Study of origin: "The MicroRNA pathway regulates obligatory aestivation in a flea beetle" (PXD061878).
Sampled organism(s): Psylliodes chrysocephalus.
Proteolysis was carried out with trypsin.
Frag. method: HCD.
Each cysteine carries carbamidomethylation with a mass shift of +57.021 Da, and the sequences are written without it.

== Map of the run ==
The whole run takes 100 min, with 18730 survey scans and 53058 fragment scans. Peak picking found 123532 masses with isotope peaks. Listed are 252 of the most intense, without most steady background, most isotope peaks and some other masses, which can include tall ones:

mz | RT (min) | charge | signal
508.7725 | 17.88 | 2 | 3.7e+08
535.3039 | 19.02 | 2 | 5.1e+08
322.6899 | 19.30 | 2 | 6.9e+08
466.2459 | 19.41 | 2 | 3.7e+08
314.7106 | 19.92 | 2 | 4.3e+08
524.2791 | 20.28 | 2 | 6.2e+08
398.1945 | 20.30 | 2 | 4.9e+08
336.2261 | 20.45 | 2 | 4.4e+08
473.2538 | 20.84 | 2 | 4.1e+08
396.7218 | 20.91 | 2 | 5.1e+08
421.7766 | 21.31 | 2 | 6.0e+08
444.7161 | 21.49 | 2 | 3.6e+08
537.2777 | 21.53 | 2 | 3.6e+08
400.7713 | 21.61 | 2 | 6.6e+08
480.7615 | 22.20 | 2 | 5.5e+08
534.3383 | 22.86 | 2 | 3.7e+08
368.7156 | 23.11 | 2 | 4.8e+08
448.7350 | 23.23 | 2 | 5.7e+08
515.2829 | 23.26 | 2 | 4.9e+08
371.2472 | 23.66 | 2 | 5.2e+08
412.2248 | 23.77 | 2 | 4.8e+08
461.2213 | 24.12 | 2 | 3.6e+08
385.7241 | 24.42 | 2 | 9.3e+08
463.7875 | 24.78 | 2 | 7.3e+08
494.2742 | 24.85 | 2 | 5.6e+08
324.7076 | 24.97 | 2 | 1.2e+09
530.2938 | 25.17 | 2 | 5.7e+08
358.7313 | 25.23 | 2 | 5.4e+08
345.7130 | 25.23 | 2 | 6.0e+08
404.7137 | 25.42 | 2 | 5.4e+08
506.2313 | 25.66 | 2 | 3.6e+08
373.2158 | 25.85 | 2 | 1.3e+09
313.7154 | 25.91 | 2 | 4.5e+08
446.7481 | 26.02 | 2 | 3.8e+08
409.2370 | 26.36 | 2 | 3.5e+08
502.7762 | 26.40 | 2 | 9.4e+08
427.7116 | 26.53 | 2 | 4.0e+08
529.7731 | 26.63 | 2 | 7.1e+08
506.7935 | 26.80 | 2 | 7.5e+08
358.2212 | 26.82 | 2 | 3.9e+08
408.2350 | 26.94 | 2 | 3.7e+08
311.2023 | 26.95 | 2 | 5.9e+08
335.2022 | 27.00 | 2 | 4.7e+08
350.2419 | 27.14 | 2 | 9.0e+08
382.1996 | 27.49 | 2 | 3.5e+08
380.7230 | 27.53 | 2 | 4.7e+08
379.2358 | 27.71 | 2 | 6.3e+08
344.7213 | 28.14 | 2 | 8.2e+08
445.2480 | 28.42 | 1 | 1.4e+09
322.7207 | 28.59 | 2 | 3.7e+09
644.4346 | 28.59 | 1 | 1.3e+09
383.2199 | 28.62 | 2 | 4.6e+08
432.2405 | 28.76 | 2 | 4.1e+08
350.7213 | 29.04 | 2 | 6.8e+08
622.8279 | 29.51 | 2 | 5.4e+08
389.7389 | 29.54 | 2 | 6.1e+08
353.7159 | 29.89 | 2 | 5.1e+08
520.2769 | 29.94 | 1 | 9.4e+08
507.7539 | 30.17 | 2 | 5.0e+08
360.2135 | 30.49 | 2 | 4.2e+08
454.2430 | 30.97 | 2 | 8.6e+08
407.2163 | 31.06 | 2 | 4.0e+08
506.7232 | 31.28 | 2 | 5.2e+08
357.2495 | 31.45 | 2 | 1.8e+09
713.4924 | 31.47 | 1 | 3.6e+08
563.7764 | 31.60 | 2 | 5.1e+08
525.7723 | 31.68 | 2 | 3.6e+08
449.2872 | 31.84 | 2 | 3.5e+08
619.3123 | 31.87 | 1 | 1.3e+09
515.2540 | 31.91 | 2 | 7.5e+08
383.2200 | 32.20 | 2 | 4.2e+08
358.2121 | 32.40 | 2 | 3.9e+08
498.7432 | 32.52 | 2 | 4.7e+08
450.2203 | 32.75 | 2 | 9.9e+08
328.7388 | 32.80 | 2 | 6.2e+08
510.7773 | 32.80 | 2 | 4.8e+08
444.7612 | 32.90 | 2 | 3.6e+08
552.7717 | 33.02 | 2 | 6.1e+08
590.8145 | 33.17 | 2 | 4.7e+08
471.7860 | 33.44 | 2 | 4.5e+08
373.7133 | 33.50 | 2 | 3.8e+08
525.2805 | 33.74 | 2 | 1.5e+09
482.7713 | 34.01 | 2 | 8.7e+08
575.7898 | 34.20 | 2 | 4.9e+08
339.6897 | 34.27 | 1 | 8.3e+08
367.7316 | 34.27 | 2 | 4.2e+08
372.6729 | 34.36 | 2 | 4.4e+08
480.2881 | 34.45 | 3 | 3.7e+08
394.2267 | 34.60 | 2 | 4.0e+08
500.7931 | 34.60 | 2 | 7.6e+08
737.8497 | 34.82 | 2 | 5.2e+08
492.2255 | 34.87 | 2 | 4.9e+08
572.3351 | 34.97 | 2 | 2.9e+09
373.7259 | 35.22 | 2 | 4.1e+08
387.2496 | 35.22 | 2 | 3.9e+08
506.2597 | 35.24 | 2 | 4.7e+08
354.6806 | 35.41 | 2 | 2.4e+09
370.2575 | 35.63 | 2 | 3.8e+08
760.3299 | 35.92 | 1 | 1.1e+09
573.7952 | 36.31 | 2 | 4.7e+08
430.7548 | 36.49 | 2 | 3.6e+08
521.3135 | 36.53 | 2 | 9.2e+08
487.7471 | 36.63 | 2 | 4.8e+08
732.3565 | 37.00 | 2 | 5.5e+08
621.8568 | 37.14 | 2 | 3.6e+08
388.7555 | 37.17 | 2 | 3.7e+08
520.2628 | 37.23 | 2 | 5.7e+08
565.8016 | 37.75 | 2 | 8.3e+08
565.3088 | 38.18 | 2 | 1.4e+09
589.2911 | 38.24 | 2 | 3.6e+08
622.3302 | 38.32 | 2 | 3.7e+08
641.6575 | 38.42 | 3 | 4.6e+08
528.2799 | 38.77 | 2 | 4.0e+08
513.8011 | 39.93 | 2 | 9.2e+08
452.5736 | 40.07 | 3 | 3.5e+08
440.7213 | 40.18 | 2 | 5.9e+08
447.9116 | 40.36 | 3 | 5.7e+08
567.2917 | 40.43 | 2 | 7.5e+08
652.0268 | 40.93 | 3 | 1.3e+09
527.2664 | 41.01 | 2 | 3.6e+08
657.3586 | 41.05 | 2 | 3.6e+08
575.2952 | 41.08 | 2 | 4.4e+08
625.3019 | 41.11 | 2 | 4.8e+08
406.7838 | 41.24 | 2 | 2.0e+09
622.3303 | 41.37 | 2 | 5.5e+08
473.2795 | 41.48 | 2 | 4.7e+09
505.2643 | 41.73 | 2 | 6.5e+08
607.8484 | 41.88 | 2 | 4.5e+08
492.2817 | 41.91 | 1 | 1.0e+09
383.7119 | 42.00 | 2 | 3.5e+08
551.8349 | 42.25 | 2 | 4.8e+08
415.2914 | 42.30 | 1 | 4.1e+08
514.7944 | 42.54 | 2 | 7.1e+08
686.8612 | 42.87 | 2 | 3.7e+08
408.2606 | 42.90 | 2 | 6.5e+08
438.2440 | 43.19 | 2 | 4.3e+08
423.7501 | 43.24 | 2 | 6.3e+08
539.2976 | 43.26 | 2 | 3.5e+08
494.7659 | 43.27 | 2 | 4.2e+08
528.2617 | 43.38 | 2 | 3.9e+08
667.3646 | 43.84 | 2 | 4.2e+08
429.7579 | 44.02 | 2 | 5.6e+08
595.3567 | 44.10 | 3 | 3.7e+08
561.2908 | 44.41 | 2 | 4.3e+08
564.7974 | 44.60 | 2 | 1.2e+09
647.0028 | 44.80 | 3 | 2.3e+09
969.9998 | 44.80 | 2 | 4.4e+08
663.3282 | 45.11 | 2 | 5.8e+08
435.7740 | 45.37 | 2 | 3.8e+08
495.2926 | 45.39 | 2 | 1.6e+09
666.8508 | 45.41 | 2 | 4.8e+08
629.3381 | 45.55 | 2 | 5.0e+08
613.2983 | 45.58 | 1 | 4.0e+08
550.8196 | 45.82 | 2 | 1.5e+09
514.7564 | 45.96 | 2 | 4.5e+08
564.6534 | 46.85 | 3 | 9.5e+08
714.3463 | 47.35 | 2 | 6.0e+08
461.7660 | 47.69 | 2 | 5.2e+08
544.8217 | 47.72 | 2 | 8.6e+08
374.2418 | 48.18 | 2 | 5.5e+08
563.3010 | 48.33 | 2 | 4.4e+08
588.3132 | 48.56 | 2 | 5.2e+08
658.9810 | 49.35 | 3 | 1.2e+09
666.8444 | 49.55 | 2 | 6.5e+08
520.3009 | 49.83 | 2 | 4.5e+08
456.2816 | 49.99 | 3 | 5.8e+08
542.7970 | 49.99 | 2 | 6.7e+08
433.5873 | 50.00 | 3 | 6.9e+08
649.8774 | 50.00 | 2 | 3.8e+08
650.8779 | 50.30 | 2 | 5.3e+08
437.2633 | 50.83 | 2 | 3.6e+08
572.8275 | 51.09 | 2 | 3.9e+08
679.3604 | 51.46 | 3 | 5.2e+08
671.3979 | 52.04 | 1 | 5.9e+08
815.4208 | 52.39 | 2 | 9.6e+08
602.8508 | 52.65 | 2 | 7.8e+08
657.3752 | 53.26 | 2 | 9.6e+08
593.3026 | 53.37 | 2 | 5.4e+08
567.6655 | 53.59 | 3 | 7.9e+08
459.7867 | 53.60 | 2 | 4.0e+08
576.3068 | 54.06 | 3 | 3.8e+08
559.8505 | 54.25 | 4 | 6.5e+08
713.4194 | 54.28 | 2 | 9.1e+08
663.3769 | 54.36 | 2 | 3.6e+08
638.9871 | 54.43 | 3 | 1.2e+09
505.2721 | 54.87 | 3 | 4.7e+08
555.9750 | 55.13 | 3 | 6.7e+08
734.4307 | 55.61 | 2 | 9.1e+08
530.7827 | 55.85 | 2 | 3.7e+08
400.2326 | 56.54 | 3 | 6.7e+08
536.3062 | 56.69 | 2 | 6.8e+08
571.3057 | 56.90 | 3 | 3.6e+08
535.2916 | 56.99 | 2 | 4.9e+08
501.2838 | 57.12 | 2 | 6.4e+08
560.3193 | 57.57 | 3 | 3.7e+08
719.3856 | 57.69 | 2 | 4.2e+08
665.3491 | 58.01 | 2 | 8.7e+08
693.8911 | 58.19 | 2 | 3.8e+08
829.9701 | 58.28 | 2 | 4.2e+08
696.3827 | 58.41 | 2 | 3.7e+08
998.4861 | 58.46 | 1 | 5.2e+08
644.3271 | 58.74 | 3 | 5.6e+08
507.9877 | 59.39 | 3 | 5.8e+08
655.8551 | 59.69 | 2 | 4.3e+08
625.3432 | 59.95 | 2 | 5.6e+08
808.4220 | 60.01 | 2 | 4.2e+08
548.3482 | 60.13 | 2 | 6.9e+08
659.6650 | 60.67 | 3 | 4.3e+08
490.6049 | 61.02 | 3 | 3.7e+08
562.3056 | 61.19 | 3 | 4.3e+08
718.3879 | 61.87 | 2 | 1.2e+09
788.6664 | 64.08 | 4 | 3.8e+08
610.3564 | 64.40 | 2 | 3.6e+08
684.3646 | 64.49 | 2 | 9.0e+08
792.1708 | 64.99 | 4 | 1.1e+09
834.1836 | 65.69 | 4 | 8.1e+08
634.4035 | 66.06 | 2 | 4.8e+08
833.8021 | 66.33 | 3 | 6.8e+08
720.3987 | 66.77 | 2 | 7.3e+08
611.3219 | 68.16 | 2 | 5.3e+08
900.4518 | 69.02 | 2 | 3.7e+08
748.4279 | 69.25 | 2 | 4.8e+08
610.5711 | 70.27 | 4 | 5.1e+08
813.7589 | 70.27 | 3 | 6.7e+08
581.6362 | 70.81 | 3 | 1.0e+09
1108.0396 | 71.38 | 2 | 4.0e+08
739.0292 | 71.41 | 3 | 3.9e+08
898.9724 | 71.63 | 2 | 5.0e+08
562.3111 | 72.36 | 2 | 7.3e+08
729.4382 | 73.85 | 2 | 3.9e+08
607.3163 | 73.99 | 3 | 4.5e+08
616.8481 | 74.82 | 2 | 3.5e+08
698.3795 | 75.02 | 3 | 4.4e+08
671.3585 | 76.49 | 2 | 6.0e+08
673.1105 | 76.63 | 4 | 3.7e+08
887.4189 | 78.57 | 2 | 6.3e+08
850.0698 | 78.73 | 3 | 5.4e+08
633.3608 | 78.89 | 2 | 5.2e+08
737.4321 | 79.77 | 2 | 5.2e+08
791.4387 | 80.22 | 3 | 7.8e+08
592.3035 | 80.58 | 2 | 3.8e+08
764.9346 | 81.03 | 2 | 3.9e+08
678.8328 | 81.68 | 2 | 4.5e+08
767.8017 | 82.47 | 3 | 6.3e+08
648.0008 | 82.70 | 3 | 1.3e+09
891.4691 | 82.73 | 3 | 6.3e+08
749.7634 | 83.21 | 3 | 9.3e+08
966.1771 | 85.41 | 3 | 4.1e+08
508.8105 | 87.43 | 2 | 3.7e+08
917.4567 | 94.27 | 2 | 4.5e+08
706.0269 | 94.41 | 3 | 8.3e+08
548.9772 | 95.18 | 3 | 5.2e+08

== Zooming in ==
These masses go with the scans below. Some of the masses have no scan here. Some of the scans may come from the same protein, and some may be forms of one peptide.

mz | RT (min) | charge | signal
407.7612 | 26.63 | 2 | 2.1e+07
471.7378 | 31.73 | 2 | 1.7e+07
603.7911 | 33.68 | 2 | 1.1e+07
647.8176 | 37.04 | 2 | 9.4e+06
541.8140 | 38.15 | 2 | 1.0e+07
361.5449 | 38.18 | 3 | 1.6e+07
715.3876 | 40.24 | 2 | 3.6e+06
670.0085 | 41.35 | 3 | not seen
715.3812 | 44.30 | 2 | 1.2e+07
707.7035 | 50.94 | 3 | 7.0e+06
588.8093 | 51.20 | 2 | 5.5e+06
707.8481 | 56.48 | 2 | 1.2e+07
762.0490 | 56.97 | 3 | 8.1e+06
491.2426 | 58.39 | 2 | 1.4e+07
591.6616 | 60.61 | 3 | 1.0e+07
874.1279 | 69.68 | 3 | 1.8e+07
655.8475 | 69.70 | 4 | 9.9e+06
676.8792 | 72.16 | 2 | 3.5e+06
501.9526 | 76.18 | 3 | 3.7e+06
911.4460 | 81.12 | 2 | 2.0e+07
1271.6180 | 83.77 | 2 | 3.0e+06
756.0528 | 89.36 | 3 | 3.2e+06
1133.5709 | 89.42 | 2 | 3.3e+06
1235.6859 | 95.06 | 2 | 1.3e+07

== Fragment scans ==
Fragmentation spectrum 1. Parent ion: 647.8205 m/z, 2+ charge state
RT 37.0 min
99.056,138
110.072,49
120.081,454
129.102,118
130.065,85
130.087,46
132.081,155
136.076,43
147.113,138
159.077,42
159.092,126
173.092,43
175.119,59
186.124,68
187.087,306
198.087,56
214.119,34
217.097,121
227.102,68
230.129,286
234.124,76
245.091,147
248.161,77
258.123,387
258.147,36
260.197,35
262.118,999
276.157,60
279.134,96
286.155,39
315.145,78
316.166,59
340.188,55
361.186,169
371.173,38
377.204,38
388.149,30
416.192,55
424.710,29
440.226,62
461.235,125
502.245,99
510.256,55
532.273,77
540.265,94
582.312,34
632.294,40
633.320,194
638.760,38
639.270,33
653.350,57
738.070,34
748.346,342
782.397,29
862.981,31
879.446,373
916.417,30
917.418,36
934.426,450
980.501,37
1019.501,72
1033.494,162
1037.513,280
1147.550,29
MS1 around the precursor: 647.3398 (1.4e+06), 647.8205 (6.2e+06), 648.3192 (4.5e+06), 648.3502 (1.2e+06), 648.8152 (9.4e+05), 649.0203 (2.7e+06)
Suggested sequence: AWGTPEIYETK
How sure: very high
Fragment matches:
mz,ion
147.11,y1+
248.16,y2+
377.20,y3+
540.27,y4+
653.35,y5+
782.40,y6+
879.45,y7+
440.23,y7++
980.50,y8+
1037.51,y9+
258.12,b2+
315.15,b3+
416.19,b4+
129.10,y1-H2O+
130.09,y1-NH3+
1019.50,y9-H2O+
510.26,y9-H2O++
230.13,a2+
340.19,int PEI
632.29,int PEIYE
136.08,Y immonium
159.09,W immonium
Likely co-fragmented peptide: FNVWDTAGQEK (2+, m/z 647.81): b2+ 262.12, y2+ 276.16, b3+ 361.19, y4+ 461.24, y5+ 532.27, y6+ 633.32, y7+ 748.35, y8+ 934.43, y9+ 1033.49

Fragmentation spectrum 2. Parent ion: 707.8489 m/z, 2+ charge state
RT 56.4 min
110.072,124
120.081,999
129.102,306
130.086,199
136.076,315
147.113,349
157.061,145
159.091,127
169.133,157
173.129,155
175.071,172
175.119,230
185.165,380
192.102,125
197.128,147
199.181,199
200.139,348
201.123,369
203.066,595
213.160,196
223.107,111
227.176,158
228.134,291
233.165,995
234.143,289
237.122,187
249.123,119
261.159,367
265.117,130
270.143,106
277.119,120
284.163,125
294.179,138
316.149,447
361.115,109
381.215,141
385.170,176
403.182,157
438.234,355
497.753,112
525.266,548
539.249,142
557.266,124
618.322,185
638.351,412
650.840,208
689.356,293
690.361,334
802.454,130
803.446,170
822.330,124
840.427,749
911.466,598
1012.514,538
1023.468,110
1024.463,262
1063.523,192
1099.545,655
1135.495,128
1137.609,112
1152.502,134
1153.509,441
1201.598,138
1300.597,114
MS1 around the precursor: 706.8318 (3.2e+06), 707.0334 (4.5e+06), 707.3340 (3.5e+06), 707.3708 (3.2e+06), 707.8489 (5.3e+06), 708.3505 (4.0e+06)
Suggested sequence: SDLSTAMALSGFSK
How sure: very high
Fragment matches:
mz,ion
147.11,y1+
234.14,y2+
381.22,y3+
438.23,y4+
525.27,y5+
638.35,y6+
840.43,y8+
911.47,y9+
1012.51,y10+
1099.55,y11+
203.07,b2+
316.15,b3+
403.18,b4+
129.10,y1-H2O+
130.09,y1-NH3+
497.75,y10-H2O++
385.17,b4-H2O+
175.07,a2+
173.13,int LS-CO
201.12,int LS
120.08,F immonium

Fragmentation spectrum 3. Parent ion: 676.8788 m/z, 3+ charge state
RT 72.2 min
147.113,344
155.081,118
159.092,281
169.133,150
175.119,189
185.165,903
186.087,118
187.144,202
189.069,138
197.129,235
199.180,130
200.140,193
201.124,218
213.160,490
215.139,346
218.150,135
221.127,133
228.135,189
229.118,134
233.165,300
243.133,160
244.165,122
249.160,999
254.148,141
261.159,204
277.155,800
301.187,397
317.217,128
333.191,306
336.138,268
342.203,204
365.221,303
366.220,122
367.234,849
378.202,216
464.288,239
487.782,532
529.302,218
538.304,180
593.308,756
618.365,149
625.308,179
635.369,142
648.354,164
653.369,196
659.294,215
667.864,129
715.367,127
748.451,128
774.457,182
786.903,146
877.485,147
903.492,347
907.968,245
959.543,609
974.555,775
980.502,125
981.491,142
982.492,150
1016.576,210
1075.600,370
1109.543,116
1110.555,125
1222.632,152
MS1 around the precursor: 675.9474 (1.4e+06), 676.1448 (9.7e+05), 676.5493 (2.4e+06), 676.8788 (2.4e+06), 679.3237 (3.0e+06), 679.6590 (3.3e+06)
Suggested sequence: no reliable match

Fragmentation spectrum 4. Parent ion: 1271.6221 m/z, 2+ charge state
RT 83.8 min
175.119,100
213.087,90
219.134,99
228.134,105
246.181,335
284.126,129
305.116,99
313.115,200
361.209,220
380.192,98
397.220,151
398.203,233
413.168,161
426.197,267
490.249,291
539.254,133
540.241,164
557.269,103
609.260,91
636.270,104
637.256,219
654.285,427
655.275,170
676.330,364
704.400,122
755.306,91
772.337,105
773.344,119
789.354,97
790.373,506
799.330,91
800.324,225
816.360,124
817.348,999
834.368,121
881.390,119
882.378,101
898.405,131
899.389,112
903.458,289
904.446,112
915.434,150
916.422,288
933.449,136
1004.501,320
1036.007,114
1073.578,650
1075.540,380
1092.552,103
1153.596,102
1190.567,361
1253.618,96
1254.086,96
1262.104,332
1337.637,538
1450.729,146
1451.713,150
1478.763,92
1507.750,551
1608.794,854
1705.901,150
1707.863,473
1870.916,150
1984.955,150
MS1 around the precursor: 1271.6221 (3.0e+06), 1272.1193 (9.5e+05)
Suggested sequence: QGSGLNNYVTGLFDATLNWEDVK isolated at M+1
How sure: very high
Fragment matches:
mz,ion
246.18,y2+
361.21,y3+
490.25,y4+
676.33,y5+
790.37,y6+
903.46,y7+
1004.50,y8+
1075.54,y9+
1190.57,y10+
1337.64,y11+
1450.73,y12+
1507.75,y13+
1608.79,y14+
1707.86,y15+
1870.92,y16+
1984.96,y17+
557.27,b6+
834.37,b8+
933.45,b9+
773.34,y6-NH3+
313.12,b4-NH3+
426.20,b5-NH3+
539.25,b6-H2O+
540.24,b6-NH3+
654.29,b7-NH3+
816.36,b8-H2O+
817.35,b8-NH3+
915.43,b9-H2O+
916.42,b9-NH3+
1262.10,parent-H2O++
228.13,int LN

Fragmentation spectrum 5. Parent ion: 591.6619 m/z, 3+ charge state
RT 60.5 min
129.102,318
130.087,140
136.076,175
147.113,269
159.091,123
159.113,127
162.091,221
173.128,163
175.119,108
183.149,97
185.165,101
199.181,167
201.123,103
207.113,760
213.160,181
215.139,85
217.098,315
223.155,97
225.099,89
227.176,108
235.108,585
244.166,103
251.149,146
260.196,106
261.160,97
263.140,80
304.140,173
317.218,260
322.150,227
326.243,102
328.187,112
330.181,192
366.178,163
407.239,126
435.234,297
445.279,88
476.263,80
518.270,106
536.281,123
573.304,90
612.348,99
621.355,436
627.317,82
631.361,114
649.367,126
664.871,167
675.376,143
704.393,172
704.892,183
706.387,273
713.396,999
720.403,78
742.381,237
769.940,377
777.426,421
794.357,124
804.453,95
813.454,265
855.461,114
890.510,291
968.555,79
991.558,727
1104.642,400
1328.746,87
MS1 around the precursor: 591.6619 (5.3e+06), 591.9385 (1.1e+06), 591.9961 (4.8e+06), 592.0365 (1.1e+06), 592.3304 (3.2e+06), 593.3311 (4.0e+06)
Suggested sequence: FSLPSHLTLANFQGLK
How sure: very high
Fragment matches:
mz,ion
147.11,y1+
260.20,y2+
317.22,y3+
159.11,y3++
445.28,y4+
706.39,y6+
777.43,y7+
890.51,y8+
991.56,y9+
1104.64,y10+
621.36,y11++
664.87,y12++
713.40,y13++
769.94,y14++
813.45,y15++
235.11,b2+
129.10,y1-H2O+
130.09,y1-NH3+
612.35,y11-H2O++
704.39,y13-H2O++
804.45,y15-H2O++
217.10,b2-H2O+
330.18,b3-H2O+
207.11,a2+
173.13,int SL-CO
201.12,int SL
215.14,int LT
223.16,int HL-CO
225.10,int SH
251.15,int HL
304.14,int PSH-H2O
322.15,int PSH
435.23,int LPSH
536.28,int PSHLT
649.37,int PSHLTL
704.89,y13-H2O++ M+1

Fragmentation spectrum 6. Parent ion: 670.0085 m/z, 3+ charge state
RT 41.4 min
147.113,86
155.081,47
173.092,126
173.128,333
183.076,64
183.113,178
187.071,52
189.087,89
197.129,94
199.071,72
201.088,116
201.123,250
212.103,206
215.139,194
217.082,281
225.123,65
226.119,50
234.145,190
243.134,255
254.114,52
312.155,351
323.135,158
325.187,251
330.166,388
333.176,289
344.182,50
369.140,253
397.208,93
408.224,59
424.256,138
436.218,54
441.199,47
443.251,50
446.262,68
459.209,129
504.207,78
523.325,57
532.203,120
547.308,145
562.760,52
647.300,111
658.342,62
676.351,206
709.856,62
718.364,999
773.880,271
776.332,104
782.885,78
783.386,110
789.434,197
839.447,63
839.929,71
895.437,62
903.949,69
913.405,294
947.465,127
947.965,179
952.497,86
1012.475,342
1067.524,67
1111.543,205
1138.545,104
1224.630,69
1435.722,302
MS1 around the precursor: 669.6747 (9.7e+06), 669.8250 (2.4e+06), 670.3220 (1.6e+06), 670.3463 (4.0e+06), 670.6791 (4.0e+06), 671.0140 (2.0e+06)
Suggested sequence: ISELEPNLVVHESYYSK isolated at M+1
How sure: very high
Fragment matches:
mz,ion
147.11,y1+
234.15,y2+
397.21,y3+
647.30,y5+
913.41,y7+
1012.48,y8+
1111.54,y9+
1224.63,y10+
1435.72,y12+
718.36,y12++
782.89,y13++
903.95,y15++
947.47,y16++
201.12,b2+
330.17,b3+
443.25,b4+
783.39,b7+
709.86,y12-NH3++
773.88,y13-H2O++
895.44,y15-NH3++
183.11,b2-H2O+
312.16,b3-H2O+
173.13,a2+
189.09,int SE-CO
199.07,int SE-H2O
212.10,int PN
215.14,int EL-CO
217.08,int SE
225.12,int EL-H2O
243.13,int EL
325.19,int PNL
424.26,int PNLV
459.21,int SELE
523.33,int PNLVV
947.97,y16++ M+1

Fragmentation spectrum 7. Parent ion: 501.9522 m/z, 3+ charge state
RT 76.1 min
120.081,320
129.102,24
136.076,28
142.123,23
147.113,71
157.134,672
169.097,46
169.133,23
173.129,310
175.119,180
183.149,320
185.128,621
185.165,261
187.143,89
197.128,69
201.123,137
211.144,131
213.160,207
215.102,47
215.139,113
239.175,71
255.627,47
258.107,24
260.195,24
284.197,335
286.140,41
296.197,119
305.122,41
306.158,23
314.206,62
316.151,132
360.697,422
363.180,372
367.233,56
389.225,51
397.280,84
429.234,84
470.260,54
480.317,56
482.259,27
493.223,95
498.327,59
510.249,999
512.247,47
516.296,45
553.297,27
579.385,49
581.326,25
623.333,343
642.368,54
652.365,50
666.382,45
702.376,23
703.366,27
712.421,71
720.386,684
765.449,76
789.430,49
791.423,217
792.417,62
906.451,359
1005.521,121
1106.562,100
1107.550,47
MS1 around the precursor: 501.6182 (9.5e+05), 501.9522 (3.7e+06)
Suggested sequence: ALVLTVDAPIFGMR isolated at M+1
How sure: very high
Fragment matches:
mz,ion
175.12,y1+
306.16,y2+
363.18,y3+
510.25,y4+
255.63,y4++
623.33,y5+
720.39,y6+
360.70,y6++
791.42,y7+
906.45,y8+
1005.52,y9+
1106.56,y10+
185.13,b2+
284.20,b3+
397.28,b4+
498.33,b5+
712.42,b7+
493.22,y4-NH3+
703.37,y6-NH3+
480.32,b5-H2O+
579.39,b6-H2O+
765.45,b8-H2O+
157.13,a2+
169.10,int AP
173.13,int TV-CO
183.15,int PI-CO
185.17,int LV-CO
187.14,int LT-CO
197.13,int LT-H2O
201.12,int TV
211.14,int PI
213.16,int LV
215.10,int VD
215.14,int LT
286.14,int VDA
296.20,int VLT-H2O
314.21,int VLT
316.15,int TVD
429.23,int LTVD
120.08,F immonium

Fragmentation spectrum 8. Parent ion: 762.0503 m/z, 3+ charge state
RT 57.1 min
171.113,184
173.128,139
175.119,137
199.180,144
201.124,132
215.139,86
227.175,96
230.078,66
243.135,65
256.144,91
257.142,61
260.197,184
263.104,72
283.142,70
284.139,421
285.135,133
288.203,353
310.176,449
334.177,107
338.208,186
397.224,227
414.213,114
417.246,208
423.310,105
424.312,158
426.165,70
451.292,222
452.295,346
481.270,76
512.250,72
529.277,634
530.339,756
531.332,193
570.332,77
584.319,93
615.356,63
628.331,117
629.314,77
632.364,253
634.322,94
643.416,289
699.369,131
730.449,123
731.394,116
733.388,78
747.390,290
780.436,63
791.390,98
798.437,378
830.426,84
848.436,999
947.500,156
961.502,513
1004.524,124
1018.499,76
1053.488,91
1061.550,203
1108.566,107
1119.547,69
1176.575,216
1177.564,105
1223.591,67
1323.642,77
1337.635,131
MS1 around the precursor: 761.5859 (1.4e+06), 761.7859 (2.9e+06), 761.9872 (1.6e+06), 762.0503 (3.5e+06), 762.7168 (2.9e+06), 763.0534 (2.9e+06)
Suggested sequence: AVGDKVEVYFDGGVTDGTDVLK
How sure: very high
Fragment matches:
mz,ion
260.20,y2+
632.36,y6+
747.39,y7+
848.44,y8+
947.50,y9+
1004.52,y10+
1061.55,y11+
1176.58,y12+
1323.64,y13+
171.11,b2+
570.33,b6+
699.37,b7+
798.44,b8+
961.50,b9+
1108.57,b10+
1223.59,b11+
1337.64,b13+
830.43,y8-H2O+
780.44,b8-H2O+
230.08,int DGG
426.17,int YFD

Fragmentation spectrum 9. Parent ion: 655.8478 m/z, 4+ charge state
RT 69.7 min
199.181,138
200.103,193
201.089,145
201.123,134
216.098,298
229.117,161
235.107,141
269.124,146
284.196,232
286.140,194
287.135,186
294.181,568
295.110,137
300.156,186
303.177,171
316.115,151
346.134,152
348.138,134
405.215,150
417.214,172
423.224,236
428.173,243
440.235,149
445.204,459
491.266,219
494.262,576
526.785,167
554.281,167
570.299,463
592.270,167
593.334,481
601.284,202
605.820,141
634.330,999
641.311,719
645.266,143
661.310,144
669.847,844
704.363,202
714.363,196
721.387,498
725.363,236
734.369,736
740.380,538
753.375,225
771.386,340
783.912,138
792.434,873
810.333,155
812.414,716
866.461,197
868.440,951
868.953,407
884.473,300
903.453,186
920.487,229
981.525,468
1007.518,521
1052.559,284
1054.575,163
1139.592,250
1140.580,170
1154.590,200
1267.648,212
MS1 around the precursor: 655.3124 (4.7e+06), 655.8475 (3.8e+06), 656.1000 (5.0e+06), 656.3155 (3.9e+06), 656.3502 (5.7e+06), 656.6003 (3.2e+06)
Suggested sequence: GILTAEDAILGVEAGASAIQVSNHGAR
How sure: very high
Fragment matches:
mz,ion
303.18,y3+
440.24,y4+
554.28,y5+
641.31,y6+
740.38,y7+
868.44,y8+
981.53,y9+
491.27,y9++
1052.56,y10+
526.79,y10++
1139.59,y11+
570.30,y11++
605.82,y12++
1267.65,y13+
634.33,y13++
423.22,y13+++
669.85,y14++
734.37,y15++
812.41,y17++
868.95,y18++
284.20,b3+
771.39,b8+
884.47,b9+
1054.58,b11+
725.36,y15-H2O++
753.38,b8-H2O+
866.46,b9-H2O+
200.10,int AGA
201.09,int AE
201.12,int VE-CO
216.10,int GAS
229.12,int VE
286.14,int GVE
287.14,int AGAS
300.16,int DAI
316.12,int AED

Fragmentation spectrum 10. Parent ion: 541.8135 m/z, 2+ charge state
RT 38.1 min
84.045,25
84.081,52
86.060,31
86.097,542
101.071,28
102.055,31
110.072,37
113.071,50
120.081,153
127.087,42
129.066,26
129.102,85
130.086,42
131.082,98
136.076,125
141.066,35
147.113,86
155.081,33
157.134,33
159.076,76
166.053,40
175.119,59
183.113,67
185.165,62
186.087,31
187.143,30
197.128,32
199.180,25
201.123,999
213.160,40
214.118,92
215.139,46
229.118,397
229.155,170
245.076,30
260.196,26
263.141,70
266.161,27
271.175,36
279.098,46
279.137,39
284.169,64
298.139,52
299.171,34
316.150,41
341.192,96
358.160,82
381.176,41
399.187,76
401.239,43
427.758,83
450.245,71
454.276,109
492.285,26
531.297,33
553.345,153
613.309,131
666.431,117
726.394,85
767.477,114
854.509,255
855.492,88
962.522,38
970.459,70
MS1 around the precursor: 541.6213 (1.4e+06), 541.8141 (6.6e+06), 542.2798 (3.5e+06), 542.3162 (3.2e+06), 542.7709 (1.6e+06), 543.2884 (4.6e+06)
Suggested sequence: DLSTIVLGHK
How sure: very high
Fragment matches:
mz,ion
147.11,y1+
284.17,y2+
341.19,y3+
454.28,y4+
553.35,y5+
666.43,y6+
767.48,y7+
854.51,y8+
427.76,y8++
229.12,b2+
316.15,b3+
129.10,y1-H2O+
130.09,y1-NH3+
266.16,y2-H2O+
298.14,b3-H2O+
399.19,b4-H2O+
201.12,a2+
185.17,int IV-CO
187.14,int TI-CO
197.13,int TI-H2O
213.16,int IV
215.14,int TI
401.24,int STIV
84.08,K-NH3 immonium
86.10,L/I immonium
110.07,H immonium

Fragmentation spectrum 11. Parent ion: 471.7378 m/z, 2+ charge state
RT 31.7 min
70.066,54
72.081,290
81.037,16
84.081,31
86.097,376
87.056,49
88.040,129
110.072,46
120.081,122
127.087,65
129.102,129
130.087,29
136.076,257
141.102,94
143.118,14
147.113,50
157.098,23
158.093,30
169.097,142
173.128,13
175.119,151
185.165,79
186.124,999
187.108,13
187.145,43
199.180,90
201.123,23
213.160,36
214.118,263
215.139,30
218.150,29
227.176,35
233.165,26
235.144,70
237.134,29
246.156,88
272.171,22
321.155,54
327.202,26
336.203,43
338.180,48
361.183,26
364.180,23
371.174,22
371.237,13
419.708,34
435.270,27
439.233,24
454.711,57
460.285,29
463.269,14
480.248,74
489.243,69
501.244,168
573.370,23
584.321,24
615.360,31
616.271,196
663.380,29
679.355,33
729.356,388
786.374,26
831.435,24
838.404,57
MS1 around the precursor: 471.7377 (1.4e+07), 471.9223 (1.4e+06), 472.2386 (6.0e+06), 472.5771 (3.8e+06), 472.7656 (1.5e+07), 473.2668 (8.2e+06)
Suggested sequence: NVLDYYR
How sure: high
Fragment matches:
mz,ion
175.12,y1+
338.18,y2+
501.24,y3+
616.27,y4+
729.36,y5+
214.12,b2+
327.20,b3+
158.09,y1-NH3+
321.16,y2-NH3+
87.06,a1+
186.12,a2+
185.17,int VL-CO
213.16,int VL
72.08,V immonium
86.10,L/I immonium
88.04,D immonium
136.08,Y immonium

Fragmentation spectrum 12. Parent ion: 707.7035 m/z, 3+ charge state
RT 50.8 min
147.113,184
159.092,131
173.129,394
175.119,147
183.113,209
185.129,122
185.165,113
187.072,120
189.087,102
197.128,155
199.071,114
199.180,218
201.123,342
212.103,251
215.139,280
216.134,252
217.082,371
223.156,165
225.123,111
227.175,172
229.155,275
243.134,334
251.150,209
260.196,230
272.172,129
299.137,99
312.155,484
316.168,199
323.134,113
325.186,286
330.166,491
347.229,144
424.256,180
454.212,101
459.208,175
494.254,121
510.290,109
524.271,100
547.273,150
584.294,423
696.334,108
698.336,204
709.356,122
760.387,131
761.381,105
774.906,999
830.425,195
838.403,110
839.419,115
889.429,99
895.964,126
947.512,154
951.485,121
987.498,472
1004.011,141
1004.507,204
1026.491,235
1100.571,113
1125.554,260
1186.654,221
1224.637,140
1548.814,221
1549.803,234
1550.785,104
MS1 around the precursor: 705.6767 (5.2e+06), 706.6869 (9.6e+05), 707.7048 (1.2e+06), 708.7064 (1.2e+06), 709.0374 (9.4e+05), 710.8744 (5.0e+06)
Suggested sequence: ISELEPNLVVHESYYSKL isolated at M+1
How sure: very high
Fragment matches:
mz,ion
260.20,y2+
347.23,y3+
510.29,y4+
760.39,y6+
889.43,y7+
1026.49,y8+
1125.55,y9+
1224.64,y10+
1548.81,y13+
774.91,y13++
839.42,y14++
895.96,y15++
1004.01,y17++
201.12,b2+
330.17,b3+
830.43,y14-H2O++
951.49,y16-H2O++
183.11,b2-H2O+
312.16,b3-H2O+
173.13,a2+
325.19,int PNL
424.26,int PNLV
459.21,int SELE
1004.51,y17++ M+1

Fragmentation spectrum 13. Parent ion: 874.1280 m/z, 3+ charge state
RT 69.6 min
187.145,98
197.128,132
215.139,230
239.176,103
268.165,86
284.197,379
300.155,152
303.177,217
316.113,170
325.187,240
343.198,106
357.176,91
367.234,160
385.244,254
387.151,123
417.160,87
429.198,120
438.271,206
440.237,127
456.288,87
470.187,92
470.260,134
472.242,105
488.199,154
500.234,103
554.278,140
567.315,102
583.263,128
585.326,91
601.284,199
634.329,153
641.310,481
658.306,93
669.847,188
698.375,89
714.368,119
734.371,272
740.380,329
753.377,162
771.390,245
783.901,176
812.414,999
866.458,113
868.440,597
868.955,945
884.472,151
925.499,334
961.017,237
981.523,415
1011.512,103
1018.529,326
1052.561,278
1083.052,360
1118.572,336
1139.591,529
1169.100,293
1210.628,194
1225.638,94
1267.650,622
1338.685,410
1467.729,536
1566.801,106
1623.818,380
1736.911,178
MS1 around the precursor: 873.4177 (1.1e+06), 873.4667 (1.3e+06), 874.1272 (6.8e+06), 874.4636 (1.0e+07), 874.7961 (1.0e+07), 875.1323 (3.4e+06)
Same neutral mass as scan 9, at another charge and at about the same time. Shared peaks include scan 9's y10+, y11+, y13+, y13++, y14++, y15++, y17++ and y18++.
Suggested sequence: GILTAEDAILGVEAGASAIQVSNHGAR
How sure: very high
Fragment matches:
mz,ion
303.18,y3+
440.24,y4+
554.28,y5+
641.31,y6+
740.38,y7+
868.44,y8+
981.52,y9+
1052.56,y10+
1139.59,y11+
1210.63,y12+
1267.65,y13+
634.33,y13++
1338.69,y14+
669.85,y14++
1467.73,y15+
734.37,y15++
1566.80,y16+
783.90,y16++
1623.82,y17+
812.41,y17++
1736.91,y18+
868.96,y18++
925.50,y19++
961.02,y20++
1018.53,y21++
1083.05,y22++
1118.57,y23++
1169.10,y24++
1225.64,y25++
284.20,b3+
385.24,b4+
585.33,b6+
771.39,b8+
884.47,b9+
367.23,b4-H2O+
438.27,b5-H2O+
567.32,b6-H2O+
753.38,b8-H2O+
866.46,b9-H2O+
187.15,int LT-CO
197.13,int LT-H2O
215.14,int LT
300.16,int DAI
316.11,int AED
343.20,int ASAI
357.18,int GVEA
387.15,int AEDA
417.16,int TAED
429.20,int EDAI

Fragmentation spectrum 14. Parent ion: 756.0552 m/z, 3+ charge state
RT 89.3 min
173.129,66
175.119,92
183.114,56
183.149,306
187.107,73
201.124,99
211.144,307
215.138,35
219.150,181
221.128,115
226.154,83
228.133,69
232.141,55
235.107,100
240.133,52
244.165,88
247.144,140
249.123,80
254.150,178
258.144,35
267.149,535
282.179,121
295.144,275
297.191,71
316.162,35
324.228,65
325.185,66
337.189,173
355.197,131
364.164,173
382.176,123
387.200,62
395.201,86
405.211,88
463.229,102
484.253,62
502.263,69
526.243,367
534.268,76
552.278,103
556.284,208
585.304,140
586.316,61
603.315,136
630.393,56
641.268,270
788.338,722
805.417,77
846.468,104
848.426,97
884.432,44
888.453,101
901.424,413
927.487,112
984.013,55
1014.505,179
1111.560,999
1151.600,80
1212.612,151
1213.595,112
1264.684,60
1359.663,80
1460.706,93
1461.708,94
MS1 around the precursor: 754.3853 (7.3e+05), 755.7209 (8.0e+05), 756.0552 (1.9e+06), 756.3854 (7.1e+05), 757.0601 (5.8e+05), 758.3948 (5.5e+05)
Suggested sequence: FFSVAPGVTFTPLIFDMYGR isolated at M+1
How sure: very high
Fragment matches:
mz,ion
175.12,y1+
232.14,y2+
395.20,y3+
526.24,y4+
641.27,y5+
788.34,y6+
901.42,y7+
1014.51,y8+
1111.56,y9+
556.28,y9++
1212.61,y10+
1359.66,y11+
1460.71,y12+
295.14,b2+
382.18,b3+
552.28,b5+
805.42,b8+
848.43,y15-H2O++
884.43,y16-NH3++
364.16,b3-H2O+
463.23,b4-H2O+
534.27,b5-H2O+
888.45,b9-H2O+
267.15,a2+
173.13,int VT-CO
183.11,int VT-H2O
183.15,int PL-CO
187.11,int SV
201.12,int VT
211.14,int PL
221.13,int TF-CO
235.11,int FS
240.13,int SVA-H2O
249.12,int TF
254.15,int PGV
258.14,int SVA
324.23,int PLI
325.19,int VAPG
355.20,int SVAP
405.21,int FSVA
502.26,int PGVTF
603.32,int PGVTFT
1461.71,y12+ M+1

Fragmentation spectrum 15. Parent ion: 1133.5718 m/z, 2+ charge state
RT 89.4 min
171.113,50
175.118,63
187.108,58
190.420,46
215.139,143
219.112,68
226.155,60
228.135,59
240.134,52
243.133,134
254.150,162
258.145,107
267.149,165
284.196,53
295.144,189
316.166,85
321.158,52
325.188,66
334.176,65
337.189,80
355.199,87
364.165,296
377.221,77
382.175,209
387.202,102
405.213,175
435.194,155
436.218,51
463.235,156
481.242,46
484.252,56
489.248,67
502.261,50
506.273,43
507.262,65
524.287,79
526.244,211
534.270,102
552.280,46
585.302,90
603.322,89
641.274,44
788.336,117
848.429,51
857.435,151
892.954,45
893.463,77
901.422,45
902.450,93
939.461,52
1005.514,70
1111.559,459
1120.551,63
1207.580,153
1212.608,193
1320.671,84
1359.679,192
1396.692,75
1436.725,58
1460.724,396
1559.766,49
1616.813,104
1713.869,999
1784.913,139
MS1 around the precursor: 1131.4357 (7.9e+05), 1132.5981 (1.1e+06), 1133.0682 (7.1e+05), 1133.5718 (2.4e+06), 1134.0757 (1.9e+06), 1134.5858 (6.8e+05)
Suggested sequence: FFSVAPGVTFTPLIFDMYGR isolated at M+1
How sure: very high
Fragment matches:
mz,ion
175.12,y1+
526.24,y4+
641.27,y5+
788.34,y6+
901.42,y7+
1111.56,y9+
1212.61,y10+
1359.68,y11+
1460.72,y12+
1616.81,y14+
1713.87,y15+
857.44,y15++
1784.91,y16+
892.95,y16++
295.14,b2+
382.18,b3+
481.24,b4+
552.28,b5+
848.43,y15-H2O++
364.17,b3-H2O+
463.24,b4-H2O+
534.27,b5-H2O+
267.15,a2+
524.29,a5+
171.11,int VA
187.11,int SV
240.13,int SVA-H2O
254.15,int PGV
258.15,int SVA
316.17,int FSV-H2O
325.19,int VAPG
334.18,int FSV
355.20,int SVAP
405.21,int FSVA
893.46,y16++ M+1

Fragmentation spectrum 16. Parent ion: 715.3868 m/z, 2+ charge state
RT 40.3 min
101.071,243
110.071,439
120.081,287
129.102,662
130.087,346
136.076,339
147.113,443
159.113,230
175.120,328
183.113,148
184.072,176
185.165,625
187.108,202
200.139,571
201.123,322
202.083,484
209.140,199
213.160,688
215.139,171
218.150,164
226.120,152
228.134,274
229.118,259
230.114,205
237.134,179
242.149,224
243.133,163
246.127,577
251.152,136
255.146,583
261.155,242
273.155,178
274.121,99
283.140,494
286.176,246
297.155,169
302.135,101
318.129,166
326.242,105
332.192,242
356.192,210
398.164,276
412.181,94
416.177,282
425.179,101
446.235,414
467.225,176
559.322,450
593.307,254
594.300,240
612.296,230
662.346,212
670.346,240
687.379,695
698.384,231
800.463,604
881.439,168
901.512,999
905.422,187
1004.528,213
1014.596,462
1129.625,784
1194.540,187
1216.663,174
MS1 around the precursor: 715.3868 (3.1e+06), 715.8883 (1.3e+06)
Suggested sequence: GGSVDLTIQLNNAK
How sure: very high
Fragment matches:
mz,ion
147.11,y1+
218.15,y2+
332.19,y3+
446.24,y4+
559.32,y5+
687.38,y6+
800.46,y7+
901.51,y8+
1014.60,y9+
1129.63,y10+
202.08,b3+
416.18,b5+
129.10,y1-H2O+
130.09,y1-NH3+
200.14,y2-H2O+
201.12,y2-NH3+
670.35,y6-NH3+
184.07,b3-H2O+
283.14,b4-H2O+
398.16,b5-H2O+
612.30,b7-H2O+
159.11,int SV-CO
187.11,int SV
215.14,int LT
228.13,int LN
229.12,int DL
242.15,int IQ
302.14,int SVD
356.19,int QLN
101.07,Q immonium

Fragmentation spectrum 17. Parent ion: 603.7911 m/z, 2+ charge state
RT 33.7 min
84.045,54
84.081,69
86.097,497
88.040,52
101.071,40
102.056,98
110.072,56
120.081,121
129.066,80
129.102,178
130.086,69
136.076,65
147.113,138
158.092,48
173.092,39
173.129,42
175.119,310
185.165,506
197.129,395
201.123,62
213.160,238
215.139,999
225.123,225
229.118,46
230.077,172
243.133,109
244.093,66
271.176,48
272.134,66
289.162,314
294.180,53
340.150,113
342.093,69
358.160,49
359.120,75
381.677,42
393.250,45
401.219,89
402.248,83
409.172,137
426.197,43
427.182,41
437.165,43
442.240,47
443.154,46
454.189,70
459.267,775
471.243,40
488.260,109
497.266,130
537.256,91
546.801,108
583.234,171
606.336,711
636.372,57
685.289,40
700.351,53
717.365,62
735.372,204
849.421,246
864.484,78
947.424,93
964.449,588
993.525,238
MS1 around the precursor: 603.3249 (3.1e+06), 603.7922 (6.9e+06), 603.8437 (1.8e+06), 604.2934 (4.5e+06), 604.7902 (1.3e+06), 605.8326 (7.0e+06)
Suggested sequence: EIDNEFGINR
How sure: very high
Fragment matches:
mz,ion
175.12,y1+
289.16,y2+
402.25,y3+
459.27,y4+
606.34,y5+
735.37,y6+
849.42,y7+
964.45,y8+
243.13,b2+
358.16,b3+
158.09,y1-NH3+
272.13,y2-NH3+
442.24,y4-NH3+
717.37,y6-H2O+
947.42,y8-NH3+
225.12,b2-H2O+
340.15,b3-H2O+
454.19,b4-H2O+
583.23,b5-H2O+
102.06,a1+
215.14,a2+
201.12,int ID-CO
229.12,int ID
230.08,int DN
244.09,int NE
359.12,int DNE
84.05,E-H2O immonium
86.10,L/I immonium
88.04,D immonium
120.08,F immonium
Likely co-fragmented peptide: LVEEVKDVFK (2+, m/z 603.35): y1+ 147.11, b2+ 213.16, y2+ 294.18, y3+ 393.25, b4+ 471.24, y5+ 636.37, y7+ 864.48, y8+ 993.53

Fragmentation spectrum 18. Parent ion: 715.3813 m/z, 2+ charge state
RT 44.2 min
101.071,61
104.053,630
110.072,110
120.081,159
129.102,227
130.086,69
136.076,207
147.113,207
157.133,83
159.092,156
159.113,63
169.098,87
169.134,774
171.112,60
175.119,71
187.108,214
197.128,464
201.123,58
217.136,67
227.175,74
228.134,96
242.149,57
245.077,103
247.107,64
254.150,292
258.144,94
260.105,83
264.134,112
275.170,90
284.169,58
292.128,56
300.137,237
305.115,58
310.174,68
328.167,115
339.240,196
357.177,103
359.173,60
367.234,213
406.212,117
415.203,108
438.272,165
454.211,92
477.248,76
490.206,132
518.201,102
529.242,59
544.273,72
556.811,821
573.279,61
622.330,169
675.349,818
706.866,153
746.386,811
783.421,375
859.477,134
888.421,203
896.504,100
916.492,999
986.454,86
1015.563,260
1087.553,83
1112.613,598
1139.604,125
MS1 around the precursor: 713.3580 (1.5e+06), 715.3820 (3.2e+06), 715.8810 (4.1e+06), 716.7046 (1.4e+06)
Suggested sequence: VSMPVGIAPTAMQK
How sure: very high
Fragment matches:
mz,ion
147.11,y1+
275.17,y2+
406.21,y3+
477.25,y4+
675.35,y6+
746.39,y7+
859.48,y8+
916.49,y9+
1015.56,y10+
1112.61,y11+
556.81,y11++
622.33,y12++
187.11,b2+
415.20,b4+
129.10,y1-H2O+
130.09,y1-NH3+
258.14,y2-NH3+
169.10,b2-H2O+
300.14,b3-H2O+
159.11,a2+
706.87,parent-NH3++
169.13,int PV-CO
171.11,int GI
197.13,int PV
242.15,int GIA
254.15,int PVG
260.11,int MQ
328.17,int MPV
367.23,int PVGI
438.27,int PVGIA
529.24,int PTAMQ
101.07,Q immonium
104.05,M immonium

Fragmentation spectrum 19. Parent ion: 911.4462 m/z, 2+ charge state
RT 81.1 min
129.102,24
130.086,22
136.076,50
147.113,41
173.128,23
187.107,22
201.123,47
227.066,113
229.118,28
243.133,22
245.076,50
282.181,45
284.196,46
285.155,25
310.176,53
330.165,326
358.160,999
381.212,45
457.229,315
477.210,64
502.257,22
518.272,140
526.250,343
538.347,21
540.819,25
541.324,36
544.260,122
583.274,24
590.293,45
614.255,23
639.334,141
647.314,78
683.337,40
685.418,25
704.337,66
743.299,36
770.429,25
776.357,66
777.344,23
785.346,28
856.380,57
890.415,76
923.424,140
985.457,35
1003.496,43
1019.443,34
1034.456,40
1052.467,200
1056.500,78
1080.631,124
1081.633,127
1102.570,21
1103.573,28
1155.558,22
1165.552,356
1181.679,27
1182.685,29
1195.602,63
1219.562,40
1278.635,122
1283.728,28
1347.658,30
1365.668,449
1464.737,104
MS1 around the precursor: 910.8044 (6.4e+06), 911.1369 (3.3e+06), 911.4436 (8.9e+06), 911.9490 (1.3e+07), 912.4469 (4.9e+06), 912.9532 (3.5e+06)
Suggested sequence: [Acetyl]-SDLVSILEFEEHAYK
How sure: very high
Fragment matches:
mz,ion
147.11,y1+
310.18,y2+
381.21,y3+
518.27,y4+
647.31,y5+
776.36,y6+
923.42,y7+
1052.47,y8+
1165.55,y9+
583.27,y9++
1278.64,y10+
1365.67,y11+
683.34,y11++
1464.74,y12+
245.08,b2+
358.16,b3+
457.23,b4+
544.26,b5+
770.43,b7+
129.10,y1-H2O+
130.09,y1-NH3+
1034.46,y8-H2O+
1347.66,y11-H2O+
227.07,b2-H2O+
526.25,b5-H2O+
639.33,b6-H2O+
330.17,a3+
173.13,int SI-CO
187.11,int VS
201.12,int SI
229.12,int DL
243.13,int LE
136.08,Y immonium

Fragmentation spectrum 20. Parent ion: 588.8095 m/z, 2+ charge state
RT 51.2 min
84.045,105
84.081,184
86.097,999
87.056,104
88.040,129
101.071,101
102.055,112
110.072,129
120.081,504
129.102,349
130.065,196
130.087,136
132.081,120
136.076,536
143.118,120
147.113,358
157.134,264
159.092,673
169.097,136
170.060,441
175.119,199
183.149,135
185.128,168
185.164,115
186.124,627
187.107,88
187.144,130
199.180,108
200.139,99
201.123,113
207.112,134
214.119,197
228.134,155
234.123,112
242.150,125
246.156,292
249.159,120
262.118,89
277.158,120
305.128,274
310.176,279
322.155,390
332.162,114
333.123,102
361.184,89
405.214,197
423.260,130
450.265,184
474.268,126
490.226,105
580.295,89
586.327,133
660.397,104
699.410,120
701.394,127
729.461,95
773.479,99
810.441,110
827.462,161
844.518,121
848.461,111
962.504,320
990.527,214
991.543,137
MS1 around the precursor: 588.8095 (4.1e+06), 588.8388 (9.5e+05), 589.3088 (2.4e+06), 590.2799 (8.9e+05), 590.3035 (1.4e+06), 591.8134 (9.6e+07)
Suggested sequence: WYQLYIYK
How sure: very high
Fragment matches:
mz,ion
147.11,y1+
310.18,y2+
423.26,y3+
586.33,y4+
699.41,y5+
827.46,y6+
990.53,y7+
129.10,y1-H2O+
130.09,y1-NH3+
810.44,y6-NH3+
322.16,a2+
580.30,parent-NH3++
405.21,int YQL
84.05,Q-NH3 immonium
84.08,K-NH3 immonium
86.10,L/I immonium
101.07,Q immonium
136.08,Y immonium
159.09,W immonium

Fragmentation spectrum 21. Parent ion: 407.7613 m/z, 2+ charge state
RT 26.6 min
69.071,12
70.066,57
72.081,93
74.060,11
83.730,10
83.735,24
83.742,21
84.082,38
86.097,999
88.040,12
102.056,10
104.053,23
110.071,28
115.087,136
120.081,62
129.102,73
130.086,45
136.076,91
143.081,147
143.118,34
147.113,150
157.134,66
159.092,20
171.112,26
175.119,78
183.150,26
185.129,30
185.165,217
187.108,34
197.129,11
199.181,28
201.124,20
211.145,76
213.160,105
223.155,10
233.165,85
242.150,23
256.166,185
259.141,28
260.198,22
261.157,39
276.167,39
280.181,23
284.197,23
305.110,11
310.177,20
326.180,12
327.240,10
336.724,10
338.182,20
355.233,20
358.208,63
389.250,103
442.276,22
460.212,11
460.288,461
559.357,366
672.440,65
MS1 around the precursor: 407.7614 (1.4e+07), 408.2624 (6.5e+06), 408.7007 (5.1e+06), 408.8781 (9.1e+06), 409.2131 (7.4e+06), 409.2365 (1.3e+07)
Suggested sequence: AAIVALTR
How sure: very high
Fragment matches:
mz,ion
175.12,y1+
276.17,y2+
389.25,y3+
460.29,y4+
559.36,y5+
280.18,y5++
672.44,y6+
336.72,y6++
143.08,b2+
256.17,b3+
355.23,b4+
259.14,y2-NH3+
442.28,y4-H2O+
115.09,a2+
327.24,a4+
143.12,int VA-CO
157.13,int AI-CO
171.11,int VA
185.13,int AI
185.17,int IV-CO
213.16,int IV
284.20,int AIV
72.08,V immonium
74.06,T immonium
86.10,L/I immonium

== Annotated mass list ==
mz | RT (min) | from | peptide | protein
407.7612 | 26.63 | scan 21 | AAIVALTR | Alcohol dehydrogenase (A0A9P0CYU8)
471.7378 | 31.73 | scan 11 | NVLDYYR | (S)-2-hydroxy-acid oxidase (A0A9P0G381)
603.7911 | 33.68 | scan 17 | EIDNEFGINR | Alcohol dehydrogenase (A0A9P0CYU8)
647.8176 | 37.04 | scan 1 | AWGTPEIYETK | Alcohol dehydrogenase (A0A9P0CYU8)
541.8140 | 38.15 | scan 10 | DLSTIVLGHK | (S)-2-hydroxy-acid oxidase (A0A9P0G381)
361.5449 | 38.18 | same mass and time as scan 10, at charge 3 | DLSTIVLGHK | (S)-2-hydroxy-acid oxidase (A0A9P0G381)
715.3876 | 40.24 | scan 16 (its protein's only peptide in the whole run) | GGSVDLTIQLNNAK | Oxysterol-binding protein (A0A9P0CLG6) (rests on one peptide)
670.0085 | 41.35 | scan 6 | ISELEPNLVVHESYYSK isolated at M+1 | (S)-2-hydroxy-acid oxidase (A0A9P0G381)
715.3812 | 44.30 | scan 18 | VSMPVGIAPTAMQK | (S)-2-hydroxy-acid oxidase (A0A9P0G381)
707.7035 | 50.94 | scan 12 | ISELEPNLVVHESYYSKL isolated at M+1 | (S)-2-hydroxy-acid oxidase (A0A9P0G381)
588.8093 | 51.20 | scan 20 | WYQLYIYK | (S)-2-hydroxy-acid oxidase (A0A9P0G381)
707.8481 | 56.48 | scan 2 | SDLSTAMALSGFSK | (S)-2-hydroxy-acid oxidase (A0A9P0G381)
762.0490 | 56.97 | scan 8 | AVGDKVEVYFDGGVTDGTDVLK | (S)-2-hydroxy-acid oxidase (A0A9P0G381)
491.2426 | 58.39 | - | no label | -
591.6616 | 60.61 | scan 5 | FSLPSHLTLANFQGLK | (S)-2-hydroxy-acid oxidase (A0A9P0G381)
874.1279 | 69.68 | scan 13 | GILTAEDAILGVEAGASAIQVSNHGAR | (S)-2-hydroxy-acid oxidase (A0A9P0G381)
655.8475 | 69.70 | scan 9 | GILTAEDAILGVEAGASAIQVSNHGAR | (S)-2-hydroxy-acid oxidase (A0A9P0G381)
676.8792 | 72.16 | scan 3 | no label | -
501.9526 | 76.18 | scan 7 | ALVLTVDAPIFGMR isolated at M+1 | (S)-2-hydroxy-acid oxidase (A0A9P0G381)
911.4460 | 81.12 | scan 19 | [Acetyl]-SDLVSILEFEEHAYK | (S)-2-hydroxy-acid oxidase (A0A9P0G381)
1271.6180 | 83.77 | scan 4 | QGSGLNNYVTGLFDATLNWEDVK isolated at M+1 | (S)-2-hydroxy-acid oxidase (A0A9P0G381)
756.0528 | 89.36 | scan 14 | FFSVAPGVTFTPLIFDMYGR isolated at M+1 | Alcohol dehydrogenase (A0A9P0CYU8)
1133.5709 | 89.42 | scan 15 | FFSVAPGVTFTPLIFDMYGR isolated at M+1 | Alcohol dehydrogenase (A0A9P0CYU8)
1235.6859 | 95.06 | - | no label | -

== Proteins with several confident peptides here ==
- Scans 1, 14, 15, 17 and 21: 4 peptides of Alcohol dehydrogenase (PSYICH_LOCUS8576, A0A9P0CYU8). These scans cover residues 51-60, 160-178 and 182-201 of its 272 residues.
- Scans 2, 4, 5, 6, 7, 8, 9, 10, 11, 12, 13, 18, 19 and 20: 13 peptides of (S)-2-hydroxy-acid oxidase (PSYICH_LOCUS1715, A0A9P0G381). These scans cover residues 2-16, 21-27, 60-83, 127-134, 153-166, 174-189, 198-220, 234-260, 278-299 and 335-366 of its 366 residues.